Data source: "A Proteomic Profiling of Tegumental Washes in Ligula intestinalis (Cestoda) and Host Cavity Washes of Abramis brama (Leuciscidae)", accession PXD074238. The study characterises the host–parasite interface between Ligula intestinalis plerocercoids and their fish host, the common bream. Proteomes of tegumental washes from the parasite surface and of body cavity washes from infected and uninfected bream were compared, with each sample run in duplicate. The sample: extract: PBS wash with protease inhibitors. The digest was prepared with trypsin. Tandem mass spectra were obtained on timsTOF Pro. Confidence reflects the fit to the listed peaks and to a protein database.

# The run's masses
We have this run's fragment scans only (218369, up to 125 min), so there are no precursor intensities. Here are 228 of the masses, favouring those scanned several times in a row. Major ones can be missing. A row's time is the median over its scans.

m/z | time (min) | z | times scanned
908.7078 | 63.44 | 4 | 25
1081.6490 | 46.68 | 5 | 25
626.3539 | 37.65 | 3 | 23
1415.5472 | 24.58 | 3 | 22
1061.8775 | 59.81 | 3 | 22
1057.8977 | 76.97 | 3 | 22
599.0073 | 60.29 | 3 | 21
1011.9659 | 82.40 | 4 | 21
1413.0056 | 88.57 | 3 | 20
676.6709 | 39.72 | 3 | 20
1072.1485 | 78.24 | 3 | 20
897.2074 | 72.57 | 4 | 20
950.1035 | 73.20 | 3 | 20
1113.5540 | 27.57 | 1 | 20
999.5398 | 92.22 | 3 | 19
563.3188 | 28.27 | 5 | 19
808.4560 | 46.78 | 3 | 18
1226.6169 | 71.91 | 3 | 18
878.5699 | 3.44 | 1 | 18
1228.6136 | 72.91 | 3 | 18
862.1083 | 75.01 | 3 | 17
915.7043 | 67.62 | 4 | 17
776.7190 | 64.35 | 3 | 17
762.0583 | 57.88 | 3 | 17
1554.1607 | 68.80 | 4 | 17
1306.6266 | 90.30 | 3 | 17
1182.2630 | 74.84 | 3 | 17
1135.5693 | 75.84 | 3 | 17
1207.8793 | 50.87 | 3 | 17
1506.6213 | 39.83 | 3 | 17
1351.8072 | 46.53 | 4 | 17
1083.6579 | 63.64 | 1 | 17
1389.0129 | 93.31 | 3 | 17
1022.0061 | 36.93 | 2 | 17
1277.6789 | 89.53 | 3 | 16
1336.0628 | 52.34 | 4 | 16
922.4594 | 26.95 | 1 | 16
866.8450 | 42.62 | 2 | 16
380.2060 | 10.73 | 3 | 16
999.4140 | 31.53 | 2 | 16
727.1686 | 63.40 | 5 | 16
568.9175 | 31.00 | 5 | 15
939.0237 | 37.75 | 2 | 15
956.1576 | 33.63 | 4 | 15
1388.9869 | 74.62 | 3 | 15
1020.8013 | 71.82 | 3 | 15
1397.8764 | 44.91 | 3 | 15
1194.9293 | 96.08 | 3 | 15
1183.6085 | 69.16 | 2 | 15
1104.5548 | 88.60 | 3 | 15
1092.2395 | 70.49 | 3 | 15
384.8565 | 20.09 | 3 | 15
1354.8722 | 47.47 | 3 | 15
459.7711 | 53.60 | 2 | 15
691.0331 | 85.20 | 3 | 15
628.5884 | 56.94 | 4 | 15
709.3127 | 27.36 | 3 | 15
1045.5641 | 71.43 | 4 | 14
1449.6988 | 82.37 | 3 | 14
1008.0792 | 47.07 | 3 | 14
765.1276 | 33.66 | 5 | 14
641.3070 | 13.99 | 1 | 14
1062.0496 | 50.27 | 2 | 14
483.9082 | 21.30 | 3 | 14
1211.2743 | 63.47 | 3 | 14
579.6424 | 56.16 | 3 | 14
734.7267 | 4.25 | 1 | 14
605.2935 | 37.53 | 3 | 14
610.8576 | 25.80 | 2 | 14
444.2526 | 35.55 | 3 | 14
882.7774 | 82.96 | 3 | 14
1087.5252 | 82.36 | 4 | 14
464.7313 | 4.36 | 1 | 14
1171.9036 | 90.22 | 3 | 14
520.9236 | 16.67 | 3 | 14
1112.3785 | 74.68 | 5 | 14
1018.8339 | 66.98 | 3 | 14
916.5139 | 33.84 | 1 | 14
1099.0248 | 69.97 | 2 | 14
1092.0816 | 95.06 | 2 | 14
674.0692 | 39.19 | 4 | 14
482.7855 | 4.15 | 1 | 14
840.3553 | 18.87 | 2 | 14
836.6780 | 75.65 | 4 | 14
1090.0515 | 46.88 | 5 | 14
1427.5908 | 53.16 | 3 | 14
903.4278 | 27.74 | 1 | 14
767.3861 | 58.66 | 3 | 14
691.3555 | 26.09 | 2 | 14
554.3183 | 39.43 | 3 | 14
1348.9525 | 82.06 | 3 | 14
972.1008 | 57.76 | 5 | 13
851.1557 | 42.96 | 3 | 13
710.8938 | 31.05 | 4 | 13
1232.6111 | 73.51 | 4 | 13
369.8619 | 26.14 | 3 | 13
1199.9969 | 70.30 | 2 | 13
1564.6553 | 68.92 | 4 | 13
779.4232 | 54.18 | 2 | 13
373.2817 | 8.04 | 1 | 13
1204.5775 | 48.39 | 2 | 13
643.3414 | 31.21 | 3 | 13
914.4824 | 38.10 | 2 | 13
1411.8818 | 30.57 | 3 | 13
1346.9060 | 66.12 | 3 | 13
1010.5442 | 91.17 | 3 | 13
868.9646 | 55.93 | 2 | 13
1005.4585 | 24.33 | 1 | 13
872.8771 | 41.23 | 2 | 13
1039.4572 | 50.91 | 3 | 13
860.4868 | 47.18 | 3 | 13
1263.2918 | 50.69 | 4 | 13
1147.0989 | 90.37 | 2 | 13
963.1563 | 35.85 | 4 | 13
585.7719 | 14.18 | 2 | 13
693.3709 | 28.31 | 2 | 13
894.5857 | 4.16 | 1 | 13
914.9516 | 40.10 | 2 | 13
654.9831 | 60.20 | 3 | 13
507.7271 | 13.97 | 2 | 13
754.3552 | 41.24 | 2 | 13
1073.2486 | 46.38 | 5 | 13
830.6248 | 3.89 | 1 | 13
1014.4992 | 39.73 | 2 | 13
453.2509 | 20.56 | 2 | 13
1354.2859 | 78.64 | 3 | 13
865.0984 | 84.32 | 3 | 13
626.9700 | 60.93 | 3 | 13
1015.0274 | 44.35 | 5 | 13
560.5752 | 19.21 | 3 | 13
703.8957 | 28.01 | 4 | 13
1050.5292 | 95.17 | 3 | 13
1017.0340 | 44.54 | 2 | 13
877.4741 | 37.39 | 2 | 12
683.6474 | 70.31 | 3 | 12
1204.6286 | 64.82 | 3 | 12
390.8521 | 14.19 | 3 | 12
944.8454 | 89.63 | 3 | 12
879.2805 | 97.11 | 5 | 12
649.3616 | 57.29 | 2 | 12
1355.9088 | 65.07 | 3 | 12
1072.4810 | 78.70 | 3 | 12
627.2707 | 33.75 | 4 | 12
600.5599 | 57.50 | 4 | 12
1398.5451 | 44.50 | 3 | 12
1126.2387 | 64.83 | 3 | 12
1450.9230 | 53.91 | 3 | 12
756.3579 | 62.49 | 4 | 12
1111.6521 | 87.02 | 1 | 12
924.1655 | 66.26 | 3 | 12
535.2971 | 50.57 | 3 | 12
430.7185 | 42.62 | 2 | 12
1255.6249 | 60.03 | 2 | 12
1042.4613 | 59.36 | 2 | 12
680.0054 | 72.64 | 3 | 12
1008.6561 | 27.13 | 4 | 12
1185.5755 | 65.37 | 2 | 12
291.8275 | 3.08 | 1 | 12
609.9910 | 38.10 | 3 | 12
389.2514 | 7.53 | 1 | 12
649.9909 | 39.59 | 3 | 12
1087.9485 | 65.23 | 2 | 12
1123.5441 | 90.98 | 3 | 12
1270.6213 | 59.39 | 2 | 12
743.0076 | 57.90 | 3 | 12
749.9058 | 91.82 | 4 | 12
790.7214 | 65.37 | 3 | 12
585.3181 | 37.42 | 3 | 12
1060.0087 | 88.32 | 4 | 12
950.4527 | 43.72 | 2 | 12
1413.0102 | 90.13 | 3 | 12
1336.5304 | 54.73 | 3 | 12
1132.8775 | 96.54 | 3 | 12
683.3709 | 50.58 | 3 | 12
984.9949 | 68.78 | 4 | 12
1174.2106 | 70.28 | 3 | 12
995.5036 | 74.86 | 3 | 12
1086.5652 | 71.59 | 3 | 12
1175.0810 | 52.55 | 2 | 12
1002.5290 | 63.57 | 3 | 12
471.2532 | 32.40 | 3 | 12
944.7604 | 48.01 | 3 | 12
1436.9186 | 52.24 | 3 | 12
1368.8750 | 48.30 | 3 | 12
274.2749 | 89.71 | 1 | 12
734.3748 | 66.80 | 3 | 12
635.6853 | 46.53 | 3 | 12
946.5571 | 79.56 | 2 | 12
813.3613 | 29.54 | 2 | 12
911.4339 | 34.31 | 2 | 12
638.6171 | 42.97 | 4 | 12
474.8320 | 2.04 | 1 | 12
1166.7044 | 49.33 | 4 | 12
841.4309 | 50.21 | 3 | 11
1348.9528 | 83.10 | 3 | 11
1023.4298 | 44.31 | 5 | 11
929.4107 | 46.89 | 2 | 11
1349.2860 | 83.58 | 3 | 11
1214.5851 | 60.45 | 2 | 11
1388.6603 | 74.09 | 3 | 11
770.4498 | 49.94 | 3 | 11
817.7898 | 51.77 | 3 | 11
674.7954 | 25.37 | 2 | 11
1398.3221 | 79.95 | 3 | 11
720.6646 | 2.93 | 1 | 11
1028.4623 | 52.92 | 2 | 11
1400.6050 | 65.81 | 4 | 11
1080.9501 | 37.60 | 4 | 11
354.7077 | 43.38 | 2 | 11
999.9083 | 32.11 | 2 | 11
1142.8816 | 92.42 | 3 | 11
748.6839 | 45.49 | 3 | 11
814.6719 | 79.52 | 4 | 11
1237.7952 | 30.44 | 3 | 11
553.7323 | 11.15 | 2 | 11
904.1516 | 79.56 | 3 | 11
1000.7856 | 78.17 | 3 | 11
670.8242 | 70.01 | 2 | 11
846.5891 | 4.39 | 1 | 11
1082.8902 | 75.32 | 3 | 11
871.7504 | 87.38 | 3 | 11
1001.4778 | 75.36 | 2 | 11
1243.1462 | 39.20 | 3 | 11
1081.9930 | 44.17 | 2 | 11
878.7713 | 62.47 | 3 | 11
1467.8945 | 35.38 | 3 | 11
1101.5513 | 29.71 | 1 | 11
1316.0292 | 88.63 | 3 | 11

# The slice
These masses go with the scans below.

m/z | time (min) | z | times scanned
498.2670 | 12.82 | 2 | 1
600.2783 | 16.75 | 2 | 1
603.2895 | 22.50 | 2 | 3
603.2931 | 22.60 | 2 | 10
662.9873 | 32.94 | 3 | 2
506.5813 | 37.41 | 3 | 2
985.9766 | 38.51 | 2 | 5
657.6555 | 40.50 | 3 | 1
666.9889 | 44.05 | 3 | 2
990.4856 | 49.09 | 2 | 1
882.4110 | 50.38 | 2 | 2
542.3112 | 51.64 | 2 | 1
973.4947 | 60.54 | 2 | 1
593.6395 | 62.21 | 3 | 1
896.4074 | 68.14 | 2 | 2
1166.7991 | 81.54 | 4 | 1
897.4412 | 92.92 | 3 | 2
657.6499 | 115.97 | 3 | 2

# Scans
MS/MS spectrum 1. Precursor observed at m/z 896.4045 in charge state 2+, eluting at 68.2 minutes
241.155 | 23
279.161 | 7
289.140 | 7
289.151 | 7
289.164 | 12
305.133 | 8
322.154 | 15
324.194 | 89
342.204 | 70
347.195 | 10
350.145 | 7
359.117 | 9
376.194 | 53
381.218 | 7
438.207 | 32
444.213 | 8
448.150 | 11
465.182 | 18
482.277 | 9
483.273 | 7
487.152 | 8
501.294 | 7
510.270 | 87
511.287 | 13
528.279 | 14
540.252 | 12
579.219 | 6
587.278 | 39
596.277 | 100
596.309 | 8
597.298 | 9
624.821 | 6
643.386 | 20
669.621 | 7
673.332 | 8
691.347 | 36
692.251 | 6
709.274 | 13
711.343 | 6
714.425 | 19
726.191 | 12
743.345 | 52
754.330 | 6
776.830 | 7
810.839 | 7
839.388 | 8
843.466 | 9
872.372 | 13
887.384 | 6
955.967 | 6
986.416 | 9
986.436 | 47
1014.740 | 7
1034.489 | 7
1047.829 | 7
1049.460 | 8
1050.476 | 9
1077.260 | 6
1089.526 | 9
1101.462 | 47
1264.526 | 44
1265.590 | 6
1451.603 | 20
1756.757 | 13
Possible sequences: {"[Formyl]-LVTWYDNEFGYSNR": "fairly confident"}
Peak identities: 241.155 b2; 289.164 y2; 324.194 b3-H2O; 342.204 b3; 376.194 y3; 465.182 int WYD; 510.270 b4-H2O; 528.279 b4; 579.219 int WYDN; 596.277 y5; 673.332 b5-H2O; 691.347 b5; 743.345 y6; 986.436 y8; 1049.460 b8; 1101.462 y9; 1264.526 y10

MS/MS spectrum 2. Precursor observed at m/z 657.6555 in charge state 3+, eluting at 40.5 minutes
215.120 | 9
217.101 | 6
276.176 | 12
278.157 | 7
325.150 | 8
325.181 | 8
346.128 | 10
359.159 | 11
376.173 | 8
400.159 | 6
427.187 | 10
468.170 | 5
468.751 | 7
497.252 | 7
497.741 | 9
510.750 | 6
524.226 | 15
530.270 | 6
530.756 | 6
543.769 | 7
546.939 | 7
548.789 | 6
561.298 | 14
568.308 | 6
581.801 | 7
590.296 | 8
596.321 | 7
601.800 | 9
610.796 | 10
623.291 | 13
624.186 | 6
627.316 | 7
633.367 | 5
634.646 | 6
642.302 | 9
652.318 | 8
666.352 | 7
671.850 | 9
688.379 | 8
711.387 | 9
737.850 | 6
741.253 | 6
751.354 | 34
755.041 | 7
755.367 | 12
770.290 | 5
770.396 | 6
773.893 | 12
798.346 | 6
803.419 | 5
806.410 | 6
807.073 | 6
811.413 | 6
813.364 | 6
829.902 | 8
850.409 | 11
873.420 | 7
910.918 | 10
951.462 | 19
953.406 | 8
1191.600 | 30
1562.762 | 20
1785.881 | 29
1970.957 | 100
Possible sequences: {"ADFKVDQDTTVQVDMMK": "fairly confident"}
Peak identities: 278.157 y2; 376.173 y6²⁺; 524.226 y4; 561.298 b5; 610.796 b11²⁺; 623.291 y5; 751.354 y6; 850.409 y7; 951.462 y8; 1562.762 b14

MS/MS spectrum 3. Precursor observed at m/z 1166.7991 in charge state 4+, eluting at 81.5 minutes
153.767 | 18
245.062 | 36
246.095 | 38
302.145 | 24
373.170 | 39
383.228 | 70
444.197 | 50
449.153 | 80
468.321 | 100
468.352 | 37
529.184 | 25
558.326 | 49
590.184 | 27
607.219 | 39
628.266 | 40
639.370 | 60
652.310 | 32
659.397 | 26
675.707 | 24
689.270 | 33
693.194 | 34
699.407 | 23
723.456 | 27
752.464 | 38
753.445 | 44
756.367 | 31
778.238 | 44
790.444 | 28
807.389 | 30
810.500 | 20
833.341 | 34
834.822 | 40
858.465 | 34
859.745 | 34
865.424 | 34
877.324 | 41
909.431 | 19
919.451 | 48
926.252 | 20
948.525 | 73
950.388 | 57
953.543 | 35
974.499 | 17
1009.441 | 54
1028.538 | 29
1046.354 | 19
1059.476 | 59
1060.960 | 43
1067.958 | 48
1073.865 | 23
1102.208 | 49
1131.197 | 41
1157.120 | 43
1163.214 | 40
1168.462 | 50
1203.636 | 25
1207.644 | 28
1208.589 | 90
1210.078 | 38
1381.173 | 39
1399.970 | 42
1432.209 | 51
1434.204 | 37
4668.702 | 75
Possible sequences: not identified

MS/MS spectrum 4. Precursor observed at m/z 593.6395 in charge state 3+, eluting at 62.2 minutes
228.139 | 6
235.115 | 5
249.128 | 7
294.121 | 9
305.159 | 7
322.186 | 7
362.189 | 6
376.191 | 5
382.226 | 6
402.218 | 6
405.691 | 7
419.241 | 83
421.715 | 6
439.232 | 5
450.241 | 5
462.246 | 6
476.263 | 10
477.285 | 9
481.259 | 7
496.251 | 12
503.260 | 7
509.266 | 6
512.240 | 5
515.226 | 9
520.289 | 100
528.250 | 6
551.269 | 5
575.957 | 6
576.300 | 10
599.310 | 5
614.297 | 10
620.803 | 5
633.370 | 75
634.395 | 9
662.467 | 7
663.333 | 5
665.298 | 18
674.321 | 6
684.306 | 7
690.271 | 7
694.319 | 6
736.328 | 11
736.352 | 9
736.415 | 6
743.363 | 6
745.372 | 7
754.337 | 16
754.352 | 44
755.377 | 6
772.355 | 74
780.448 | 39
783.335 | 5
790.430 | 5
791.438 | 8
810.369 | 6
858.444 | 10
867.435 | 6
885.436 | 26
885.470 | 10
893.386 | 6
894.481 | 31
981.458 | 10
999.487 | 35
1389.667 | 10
Possible sequences: {"EFIHSSAINFLTPFR": "confident"}
Peak identities: 249.128 a2; 305.159 y2-NH3; 322.186 y2; 402.218 y3-NH3; 419.241 y3; 439.232 y7-NH3²⁺; 503.260 y4-NH3; 520.289 y4; 614.297 b5; 633.370 y5; 754.352 b7-H2O; 772.355 b7; 780.448 y6; 867.435 b8-H2O; 885.436 b8; 894.481 y7; 999.487 b9

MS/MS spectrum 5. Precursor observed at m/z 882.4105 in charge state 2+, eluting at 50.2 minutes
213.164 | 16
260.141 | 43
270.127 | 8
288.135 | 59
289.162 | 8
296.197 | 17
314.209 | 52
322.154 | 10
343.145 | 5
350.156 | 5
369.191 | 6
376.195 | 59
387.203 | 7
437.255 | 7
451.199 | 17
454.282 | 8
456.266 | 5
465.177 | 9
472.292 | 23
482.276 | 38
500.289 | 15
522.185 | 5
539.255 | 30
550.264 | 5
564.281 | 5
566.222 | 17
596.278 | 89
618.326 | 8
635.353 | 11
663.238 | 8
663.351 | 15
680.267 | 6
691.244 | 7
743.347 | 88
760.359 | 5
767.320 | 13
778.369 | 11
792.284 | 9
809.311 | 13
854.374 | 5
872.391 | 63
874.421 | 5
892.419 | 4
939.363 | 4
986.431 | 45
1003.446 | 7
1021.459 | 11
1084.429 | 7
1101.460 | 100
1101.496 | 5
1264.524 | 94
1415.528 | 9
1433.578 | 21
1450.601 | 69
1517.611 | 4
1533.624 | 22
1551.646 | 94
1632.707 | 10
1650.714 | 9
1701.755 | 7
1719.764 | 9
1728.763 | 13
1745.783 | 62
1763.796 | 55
Compared with scan 1, this peptide measures about 27.99 Da lighter. Shared peaks include that scan's y2, y3, y5, y6, y8, y9 and y10. Shifted by that mass: scan 1's b3 to 314.209, b4 to 500.289, b5 to 663.351, b8 to 1021.459.
Possible sequences: {"LVTWYDNEFGYSNR": "confident"}
Peak identities: 260.141 int TW-CO; 288.135 int TW; 289.162 y2; 296.197 b3-H2O; 314.209 b3; 369.191 int VTW-H2O; 376.195 y3; 387.203 int VTW; 451.199 int TWY; 465.177 int WYD; 472.292 a4; 482.276 b4-H2O; 500.289 b4; 522.185 int YDNE; 539.255 y4; 550.264 int VTWY; 566.222 int TWYD; 596.278 y5; 635.353 a5; 663.351 b5; 743.347 y6; 760.359 b6-H2O; 767.320 y12-H2O²⁺; 778.369 b6; 854.374 y7-H2O; 872.391 y7; 892.419 b7; 986.431 y8; 1003.446 b8-H2O; 1021.459 b8; 1084.429 y9-NH3; 1101.460 y9; 1264.524 y10; 1433.578 y11-NH3; 1450.601 y11; 1533.624 y12-H2O; 1551.646 y12; 1632.707 y13-H2O; 1650.714 y13; 1763.796 precursor

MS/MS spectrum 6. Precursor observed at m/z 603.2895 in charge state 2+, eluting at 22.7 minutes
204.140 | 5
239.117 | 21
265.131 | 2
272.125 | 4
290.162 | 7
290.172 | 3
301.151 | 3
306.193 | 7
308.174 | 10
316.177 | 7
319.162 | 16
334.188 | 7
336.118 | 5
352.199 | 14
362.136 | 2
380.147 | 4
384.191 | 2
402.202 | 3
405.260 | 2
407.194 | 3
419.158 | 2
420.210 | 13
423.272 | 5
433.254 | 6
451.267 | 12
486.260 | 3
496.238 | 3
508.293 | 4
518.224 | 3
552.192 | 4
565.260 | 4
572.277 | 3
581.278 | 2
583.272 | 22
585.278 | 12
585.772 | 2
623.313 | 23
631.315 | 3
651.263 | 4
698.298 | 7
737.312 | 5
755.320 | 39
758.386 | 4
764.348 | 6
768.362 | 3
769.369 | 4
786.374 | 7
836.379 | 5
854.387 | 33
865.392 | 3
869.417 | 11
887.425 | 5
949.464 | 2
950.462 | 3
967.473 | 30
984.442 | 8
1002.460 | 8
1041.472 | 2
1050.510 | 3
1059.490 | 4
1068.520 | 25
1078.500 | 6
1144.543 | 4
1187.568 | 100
Possible sequences: unidentified

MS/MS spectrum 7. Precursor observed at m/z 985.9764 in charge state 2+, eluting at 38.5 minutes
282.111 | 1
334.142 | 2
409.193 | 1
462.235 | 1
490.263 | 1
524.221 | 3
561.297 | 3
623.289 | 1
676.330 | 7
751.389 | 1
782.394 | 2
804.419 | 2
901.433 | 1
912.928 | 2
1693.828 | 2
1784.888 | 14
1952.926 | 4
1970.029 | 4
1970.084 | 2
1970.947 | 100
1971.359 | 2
The same neutral mass as scan 2, at another charge, but 2 min earlier. The peaks in common include scan 2's b5, y4 and y5.
Possible sequences: {"ADFKVDQDTTVQVDMMK": "fairly confident"}
Peak identities: 334.142 b3; 409.193 y3; 462.235 b4; 490.263 int DFKV; 524.221 y4; 561.297 b5; 623.289 y5; 676.330 b6

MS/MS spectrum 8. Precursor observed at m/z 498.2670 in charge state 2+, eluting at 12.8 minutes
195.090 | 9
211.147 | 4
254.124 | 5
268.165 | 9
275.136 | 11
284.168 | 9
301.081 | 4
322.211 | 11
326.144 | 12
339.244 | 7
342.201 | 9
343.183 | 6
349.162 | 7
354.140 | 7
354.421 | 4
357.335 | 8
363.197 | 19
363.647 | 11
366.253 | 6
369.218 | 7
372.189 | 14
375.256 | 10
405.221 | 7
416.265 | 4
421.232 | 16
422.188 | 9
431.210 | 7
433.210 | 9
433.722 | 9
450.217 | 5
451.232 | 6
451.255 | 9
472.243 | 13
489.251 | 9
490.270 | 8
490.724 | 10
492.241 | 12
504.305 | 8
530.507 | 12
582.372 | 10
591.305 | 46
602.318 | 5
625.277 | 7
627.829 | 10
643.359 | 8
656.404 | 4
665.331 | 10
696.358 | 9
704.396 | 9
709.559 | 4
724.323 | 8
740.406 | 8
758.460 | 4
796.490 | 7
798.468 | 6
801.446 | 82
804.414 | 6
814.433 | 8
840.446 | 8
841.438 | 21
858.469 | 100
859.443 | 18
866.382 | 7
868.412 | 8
Possible sequences: {"HGPIVESTR": "confident"}
Peak identities: 195.090 b2; 268.165 int GPI; 342.201 int IVE; 363.197 y3; 405.221 b4; 421.232 y8-NH3²⁺; 492.241 y4; 591.305 y5; 704.396 y6; 801.446 y7; 840.446 y8-H2O; 841.438 y8-NH3; 858.469 y8

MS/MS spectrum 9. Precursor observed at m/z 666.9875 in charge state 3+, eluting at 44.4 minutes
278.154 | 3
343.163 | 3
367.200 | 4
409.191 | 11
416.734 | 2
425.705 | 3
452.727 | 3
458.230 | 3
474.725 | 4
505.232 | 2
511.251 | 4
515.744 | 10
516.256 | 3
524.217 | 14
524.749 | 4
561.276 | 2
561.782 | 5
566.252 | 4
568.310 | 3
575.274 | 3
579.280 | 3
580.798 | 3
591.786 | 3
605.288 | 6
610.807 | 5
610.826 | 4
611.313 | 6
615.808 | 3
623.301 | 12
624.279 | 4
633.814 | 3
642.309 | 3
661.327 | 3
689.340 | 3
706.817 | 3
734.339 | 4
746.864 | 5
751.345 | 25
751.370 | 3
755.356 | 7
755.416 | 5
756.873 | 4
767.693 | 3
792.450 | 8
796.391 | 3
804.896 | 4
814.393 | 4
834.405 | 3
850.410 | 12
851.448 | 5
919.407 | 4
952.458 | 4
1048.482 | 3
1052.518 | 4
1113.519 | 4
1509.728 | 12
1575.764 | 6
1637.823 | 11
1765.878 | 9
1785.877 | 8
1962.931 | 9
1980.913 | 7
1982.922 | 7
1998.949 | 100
Possible sequences: no reliable match

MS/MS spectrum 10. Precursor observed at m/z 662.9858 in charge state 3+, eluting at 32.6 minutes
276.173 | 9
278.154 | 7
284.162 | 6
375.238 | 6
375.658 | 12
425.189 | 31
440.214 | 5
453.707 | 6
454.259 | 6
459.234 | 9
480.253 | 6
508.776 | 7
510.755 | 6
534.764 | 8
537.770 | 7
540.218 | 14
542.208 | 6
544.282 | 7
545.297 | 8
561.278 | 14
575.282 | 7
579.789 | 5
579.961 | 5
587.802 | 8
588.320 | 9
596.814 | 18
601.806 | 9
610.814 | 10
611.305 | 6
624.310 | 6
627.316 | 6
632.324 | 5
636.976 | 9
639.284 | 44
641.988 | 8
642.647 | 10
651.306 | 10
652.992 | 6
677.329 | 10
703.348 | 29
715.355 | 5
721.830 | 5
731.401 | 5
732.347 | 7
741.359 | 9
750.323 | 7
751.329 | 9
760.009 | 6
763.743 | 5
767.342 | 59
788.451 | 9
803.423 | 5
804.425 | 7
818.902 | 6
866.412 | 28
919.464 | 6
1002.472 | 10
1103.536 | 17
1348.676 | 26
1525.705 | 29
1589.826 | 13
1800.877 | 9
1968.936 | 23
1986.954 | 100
Against scan 2, this peptide measures about 15.99 Da heavier. Recurring here: that scan's y2. Moved by the same mass: scan 2's y4 to 540.218, y5 to 639.284, y6 to 767.342, y7 to 866.412.
Possible sequences: {"ADFKVDQDTTVQVDM[Oxidation]MK": "leaning", "ADFKVDQDTTVQVDMM[Oxidation]K": "doubtful"}
Peak identities for the leading candidate: 278.154 y2; 375.238 int FKV; 375.658 y6-NH3²⁺; 425.189 y3; 534.764 y9²⁺; 540.218 y4; 544.282 b5-NH3; 639.284 y5; 703.348 y6-CH4SO; 715.355 b13-H2O²⁺; 750.323 y6-NH3; 767.342 y6; 866.412 y7; 1525.705 y13; 1800.877 y15

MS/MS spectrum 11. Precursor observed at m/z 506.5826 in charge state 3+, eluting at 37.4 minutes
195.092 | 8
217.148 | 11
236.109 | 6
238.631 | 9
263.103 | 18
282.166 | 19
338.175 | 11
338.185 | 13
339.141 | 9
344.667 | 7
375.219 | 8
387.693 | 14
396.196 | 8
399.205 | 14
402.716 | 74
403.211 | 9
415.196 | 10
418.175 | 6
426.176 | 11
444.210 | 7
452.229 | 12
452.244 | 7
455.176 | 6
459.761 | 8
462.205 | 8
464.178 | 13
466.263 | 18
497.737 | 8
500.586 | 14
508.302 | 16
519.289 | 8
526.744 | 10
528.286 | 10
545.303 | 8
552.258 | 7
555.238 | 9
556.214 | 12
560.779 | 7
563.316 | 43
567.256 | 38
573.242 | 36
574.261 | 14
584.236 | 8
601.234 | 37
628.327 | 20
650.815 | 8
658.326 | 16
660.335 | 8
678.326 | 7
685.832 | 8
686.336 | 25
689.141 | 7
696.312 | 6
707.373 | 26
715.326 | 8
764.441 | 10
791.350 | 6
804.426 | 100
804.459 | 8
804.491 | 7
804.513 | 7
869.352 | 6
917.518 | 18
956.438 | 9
Possible sequences: {"FDNSHIPGSPFTAK": "confident"}
Peak identities: 263.103 b2; 282.166 y5²⁺; 338.185 int SHI; 339.141 int NSH; 402.716 y8²⁺; 452.229 int NSHI; 464.178 b4; 466.263 y4; 500.586 precursor-H2O³⁺; 526.744 b10²⁺; 545.303 y5-H2O; 563.316 y5; 573.242 a5; 601.234 b5; 628.327 y12²⁺; 685.832 y13²⁺; 696.312 b6-H2O; 707.373 y7; 804.426 y8; 917.518 y9

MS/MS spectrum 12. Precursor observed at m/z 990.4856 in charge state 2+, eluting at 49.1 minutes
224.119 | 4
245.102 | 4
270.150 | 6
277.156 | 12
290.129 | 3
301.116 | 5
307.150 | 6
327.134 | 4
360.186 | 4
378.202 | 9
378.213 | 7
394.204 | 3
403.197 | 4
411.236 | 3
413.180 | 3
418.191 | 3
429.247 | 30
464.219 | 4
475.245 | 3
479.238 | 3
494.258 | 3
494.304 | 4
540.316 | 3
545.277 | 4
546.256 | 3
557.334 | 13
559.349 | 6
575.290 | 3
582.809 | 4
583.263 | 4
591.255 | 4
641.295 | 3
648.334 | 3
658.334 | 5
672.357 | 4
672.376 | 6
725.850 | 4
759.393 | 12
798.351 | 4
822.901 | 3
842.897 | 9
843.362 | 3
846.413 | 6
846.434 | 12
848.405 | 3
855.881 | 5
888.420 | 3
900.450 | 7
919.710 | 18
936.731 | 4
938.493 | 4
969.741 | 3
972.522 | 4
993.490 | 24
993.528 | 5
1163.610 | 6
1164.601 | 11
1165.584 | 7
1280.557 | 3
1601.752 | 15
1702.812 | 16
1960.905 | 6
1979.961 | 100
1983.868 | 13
Possible sequences: {"FLTSGYM[Oxidation]GLFSSDKPQGK picked at isotope +1": "fairly confident"}
Peak identities: 411.236 y4-H2O; 418.191 int SSDK; 429.247 y4; 540.316 y5-NH3; 545.277 y10-NH3²⁺; 557.334 y5; 672.376 y6; 759.393 y7; 798.351 b7-H2O; 846.434 y8; 888.420 b16²⁺; 993.490 y9; 1163.610 y11

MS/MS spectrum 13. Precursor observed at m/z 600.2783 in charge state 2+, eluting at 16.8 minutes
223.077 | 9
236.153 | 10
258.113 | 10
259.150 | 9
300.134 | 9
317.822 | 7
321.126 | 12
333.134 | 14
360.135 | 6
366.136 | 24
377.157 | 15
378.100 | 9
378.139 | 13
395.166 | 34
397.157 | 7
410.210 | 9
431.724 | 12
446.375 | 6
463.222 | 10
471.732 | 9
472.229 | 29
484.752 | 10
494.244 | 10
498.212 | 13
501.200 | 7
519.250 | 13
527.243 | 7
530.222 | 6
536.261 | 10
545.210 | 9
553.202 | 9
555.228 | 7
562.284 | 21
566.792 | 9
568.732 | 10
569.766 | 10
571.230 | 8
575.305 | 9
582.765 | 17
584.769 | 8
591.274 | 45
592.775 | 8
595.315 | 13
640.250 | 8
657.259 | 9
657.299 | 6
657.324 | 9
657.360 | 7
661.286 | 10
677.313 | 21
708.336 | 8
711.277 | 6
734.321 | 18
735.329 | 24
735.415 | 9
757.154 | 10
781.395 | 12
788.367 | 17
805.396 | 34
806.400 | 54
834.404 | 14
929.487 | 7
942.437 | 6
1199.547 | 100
Possible sequences: {"EQHPDMSVTR": "doubtful"}
Peak identities: 258.113 b2; 377.157 b3-H2O; 378.139 b3-NH3; 395.166 b3; 463.222 y8-NH3²⁺; 471.732 y8²⁺; 527.243 y9-NH3²⁺; 575.305 y5-H2O; 591.274 precursor-H2O²⁺; 708.336 y6; 788.367 y7-NH3; 805.396 y7; 942.437 y8

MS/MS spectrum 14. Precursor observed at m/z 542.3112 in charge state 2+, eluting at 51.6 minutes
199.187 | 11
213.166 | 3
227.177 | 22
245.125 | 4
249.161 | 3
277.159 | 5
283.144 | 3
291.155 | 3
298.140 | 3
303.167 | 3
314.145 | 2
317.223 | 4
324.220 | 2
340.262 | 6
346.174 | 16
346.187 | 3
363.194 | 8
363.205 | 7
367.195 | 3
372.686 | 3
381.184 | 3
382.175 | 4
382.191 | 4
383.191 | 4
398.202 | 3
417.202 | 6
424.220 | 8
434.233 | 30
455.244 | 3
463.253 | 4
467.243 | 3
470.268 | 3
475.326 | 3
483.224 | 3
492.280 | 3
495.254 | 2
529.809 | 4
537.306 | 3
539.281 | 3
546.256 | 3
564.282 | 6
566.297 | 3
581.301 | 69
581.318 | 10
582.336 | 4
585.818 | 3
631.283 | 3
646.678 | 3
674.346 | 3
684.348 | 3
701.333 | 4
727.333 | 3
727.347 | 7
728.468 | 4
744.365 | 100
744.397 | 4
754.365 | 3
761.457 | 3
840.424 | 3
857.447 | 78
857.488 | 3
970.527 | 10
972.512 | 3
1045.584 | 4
Possible sequences: {"LLLYFASTR": "fairly confident"}
Peak identities: 227.177 b2; 291.155 y5²⁺; 340.262 b3; 346.174 y3-NH3; 363.194 y3; 372.686 y6²⁺; 382.175 int YFA; 417.202 y4-NH3; 424.220 int LYF; 434.233 y4; 537.306 int LLYF; 564.282 y5-NH3; 581.301 y5; 727.347 y6-NH3; 744.365 y6; 840.424 y7-NH3; 857.447 y7; 970.527 y8

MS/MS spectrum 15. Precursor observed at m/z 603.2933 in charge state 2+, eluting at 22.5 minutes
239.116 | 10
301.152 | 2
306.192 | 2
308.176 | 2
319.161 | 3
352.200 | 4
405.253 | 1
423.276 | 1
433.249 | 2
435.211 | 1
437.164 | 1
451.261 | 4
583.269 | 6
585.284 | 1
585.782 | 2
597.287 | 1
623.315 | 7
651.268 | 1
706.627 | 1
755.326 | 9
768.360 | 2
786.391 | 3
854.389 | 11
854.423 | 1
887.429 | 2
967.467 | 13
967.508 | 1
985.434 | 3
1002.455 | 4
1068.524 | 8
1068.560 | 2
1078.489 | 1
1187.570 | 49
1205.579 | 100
Possible sequences: not identified

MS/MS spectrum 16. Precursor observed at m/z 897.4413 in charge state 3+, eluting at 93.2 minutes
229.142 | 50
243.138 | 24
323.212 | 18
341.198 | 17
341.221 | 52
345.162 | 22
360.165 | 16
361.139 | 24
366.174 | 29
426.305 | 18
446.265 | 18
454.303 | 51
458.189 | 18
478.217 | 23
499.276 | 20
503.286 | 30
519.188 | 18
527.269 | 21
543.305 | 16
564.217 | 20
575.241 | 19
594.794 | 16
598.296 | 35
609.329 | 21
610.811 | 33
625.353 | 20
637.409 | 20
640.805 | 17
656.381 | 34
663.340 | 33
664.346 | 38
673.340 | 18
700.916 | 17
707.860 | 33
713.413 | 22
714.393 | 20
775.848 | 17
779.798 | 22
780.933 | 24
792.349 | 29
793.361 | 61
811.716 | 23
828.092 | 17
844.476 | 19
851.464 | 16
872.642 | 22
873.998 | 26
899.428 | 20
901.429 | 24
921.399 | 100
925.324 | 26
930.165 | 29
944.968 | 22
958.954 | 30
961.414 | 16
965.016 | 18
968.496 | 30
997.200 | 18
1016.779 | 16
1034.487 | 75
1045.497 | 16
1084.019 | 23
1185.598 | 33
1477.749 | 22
Possible sequences: {"NILIMAGEEASTIAEIIEEC[Carbamidomethyl]GGLEK": "fairly confident"}
Peak identities: 243.138 y5-H2O²⁺; 323.212 b3-H2O; 341.221 b3; 446.265 y4; 454.303 b4; 503.286 y5; 656.381 b6; 713.413 b7; 792.349 y7; 921.399 y8; 1034.487 y9

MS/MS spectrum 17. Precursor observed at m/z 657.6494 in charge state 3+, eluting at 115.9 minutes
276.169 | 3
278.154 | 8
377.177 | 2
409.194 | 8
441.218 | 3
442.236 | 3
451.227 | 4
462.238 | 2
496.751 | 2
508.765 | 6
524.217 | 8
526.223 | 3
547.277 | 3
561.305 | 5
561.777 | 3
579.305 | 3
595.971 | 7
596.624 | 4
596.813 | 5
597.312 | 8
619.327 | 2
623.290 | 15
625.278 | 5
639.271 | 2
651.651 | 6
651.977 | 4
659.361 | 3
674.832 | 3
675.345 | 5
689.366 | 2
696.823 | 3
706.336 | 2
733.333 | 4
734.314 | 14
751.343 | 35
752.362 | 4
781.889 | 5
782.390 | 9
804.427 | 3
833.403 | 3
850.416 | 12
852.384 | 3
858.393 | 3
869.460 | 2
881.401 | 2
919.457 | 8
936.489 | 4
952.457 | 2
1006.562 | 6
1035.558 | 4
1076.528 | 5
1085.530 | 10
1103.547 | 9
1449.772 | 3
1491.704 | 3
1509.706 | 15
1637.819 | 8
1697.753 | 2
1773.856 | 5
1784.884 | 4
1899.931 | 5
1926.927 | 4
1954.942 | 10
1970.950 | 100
Same neutral mass as scan 7, at another charge, but 77 min later. Shared peaks include that scan's b4, b5, y3, y4 and y5.
Possible sequences: {"ADFKVDQDTTVQVDMMK": "confident"}
Peak identities: 278.154 y2; 409.194 y3; 462.238 b4; 524.217 y4; 561.305 b5; 623.290 y5; 651.651 precursor-H2O³⁺; 651.977 precursor-NH3³⁺; 674.832 b12²⁺; 696.823 y12-H2O²⁺; 733.333 y6-H2O; 734.314 y6-NH3; 751.343 y6; 833.403 y7-NH3; 850.416 y7; 1491.704 y13-H2O; 1509.706 y13; 1637.819 y14; 1784.884 y15

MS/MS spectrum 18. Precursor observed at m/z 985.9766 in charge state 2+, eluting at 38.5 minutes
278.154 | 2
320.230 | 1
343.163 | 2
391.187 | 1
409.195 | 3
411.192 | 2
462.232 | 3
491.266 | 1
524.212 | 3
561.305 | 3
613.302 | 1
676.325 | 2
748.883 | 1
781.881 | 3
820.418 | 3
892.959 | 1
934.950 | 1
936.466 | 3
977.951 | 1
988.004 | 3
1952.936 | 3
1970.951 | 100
The same precursor as scan 7 and at about the same time. The peaks in common include that scan's b4, b5, b6, y3 and y4.
Possible sequences: {"ADFKVDQDTTVQVDMMK": "fairly confident"}
Peak identities: 278.154 y2; 391.187 y3-H2O; 409.195 y3; 462.232 b4; 524.212 y4; 561.305 b5; 676.325 b6; 781.881 b14²⁺

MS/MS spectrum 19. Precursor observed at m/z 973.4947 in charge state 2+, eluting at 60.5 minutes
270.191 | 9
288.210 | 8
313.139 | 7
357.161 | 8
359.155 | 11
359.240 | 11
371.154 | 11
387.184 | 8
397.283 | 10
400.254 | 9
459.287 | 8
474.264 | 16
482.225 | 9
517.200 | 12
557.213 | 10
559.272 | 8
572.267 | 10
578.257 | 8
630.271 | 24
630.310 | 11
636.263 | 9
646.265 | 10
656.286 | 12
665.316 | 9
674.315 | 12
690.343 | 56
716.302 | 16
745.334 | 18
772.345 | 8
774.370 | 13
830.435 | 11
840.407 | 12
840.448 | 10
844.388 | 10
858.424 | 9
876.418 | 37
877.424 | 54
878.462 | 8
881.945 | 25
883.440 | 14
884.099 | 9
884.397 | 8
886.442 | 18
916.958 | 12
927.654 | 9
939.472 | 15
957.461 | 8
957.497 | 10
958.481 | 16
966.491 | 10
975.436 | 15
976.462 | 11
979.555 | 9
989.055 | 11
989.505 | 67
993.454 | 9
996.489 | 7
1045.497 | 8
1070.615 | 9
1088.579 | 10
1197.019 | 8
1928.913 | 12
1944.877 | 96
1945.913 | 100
Possible sequences: {"IAVGSDSDLVIWDTD[Methyl]AVR": "tentative", "IAVGSDSDLVIWDTDAVR[Methyl]": "doubtful", "IAVGSDSDLVIWD[Methyl]TDAVR": "doubtful"}
Peak identities for the leading candidate: 359.155 int VGSD; 474.264 y4; 630.310 b7; 690.343 y6; 745.334 b8; 840.407 b9-H2O; 858.424 b9; 876.418 y7; 916.958 y17²⁺; 939.472 b10-H2O; 957.497 b10; 989.505 y8; 1088.579 y9

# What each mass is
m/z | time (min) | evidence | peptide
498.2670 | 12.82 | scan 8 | HGPIVESTR
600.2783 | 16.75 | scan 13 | EQHPDMSVTR (only a guess)
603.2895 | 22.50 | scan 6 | no label
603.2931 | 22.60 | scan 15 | no label
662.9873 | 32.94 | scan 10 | ADFKVDQDTTVQVDM[Oxidation]MK (site uncertain)
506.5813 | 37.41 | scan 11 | FDNSHIPGSPFTAK
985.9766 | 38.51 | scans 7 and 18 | ADFKVDQDTTVQVDMMK
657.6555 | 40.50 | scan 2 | ADFKVDQDTTVQVDMMK
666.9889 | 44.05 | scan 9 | no label
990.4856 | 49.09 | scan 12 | FLTSGYM[Oxidation]GLFSSDKPQGK picked at isotope +1
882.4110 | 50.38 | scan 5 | LVTWYDNEFGYSNR
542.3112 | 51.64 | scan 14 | LLLYFASTR
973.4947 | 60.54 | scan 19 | IAVGSDSDLVIWDTD[Methyl]AVR (site uncertain)
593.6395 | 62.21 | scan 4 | EFIHSSAINFLTPFR
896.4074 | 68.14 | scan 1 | [Formyl]-LVTWYDNEFGYSNR
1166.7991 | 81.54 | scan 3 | no label
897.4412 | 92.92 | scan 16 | NILIMAGEEASTIAEIIEEC[Carbamidomethyl]GGLEK
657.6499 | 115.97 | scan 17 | ADFKVDQDTTVQVDMMK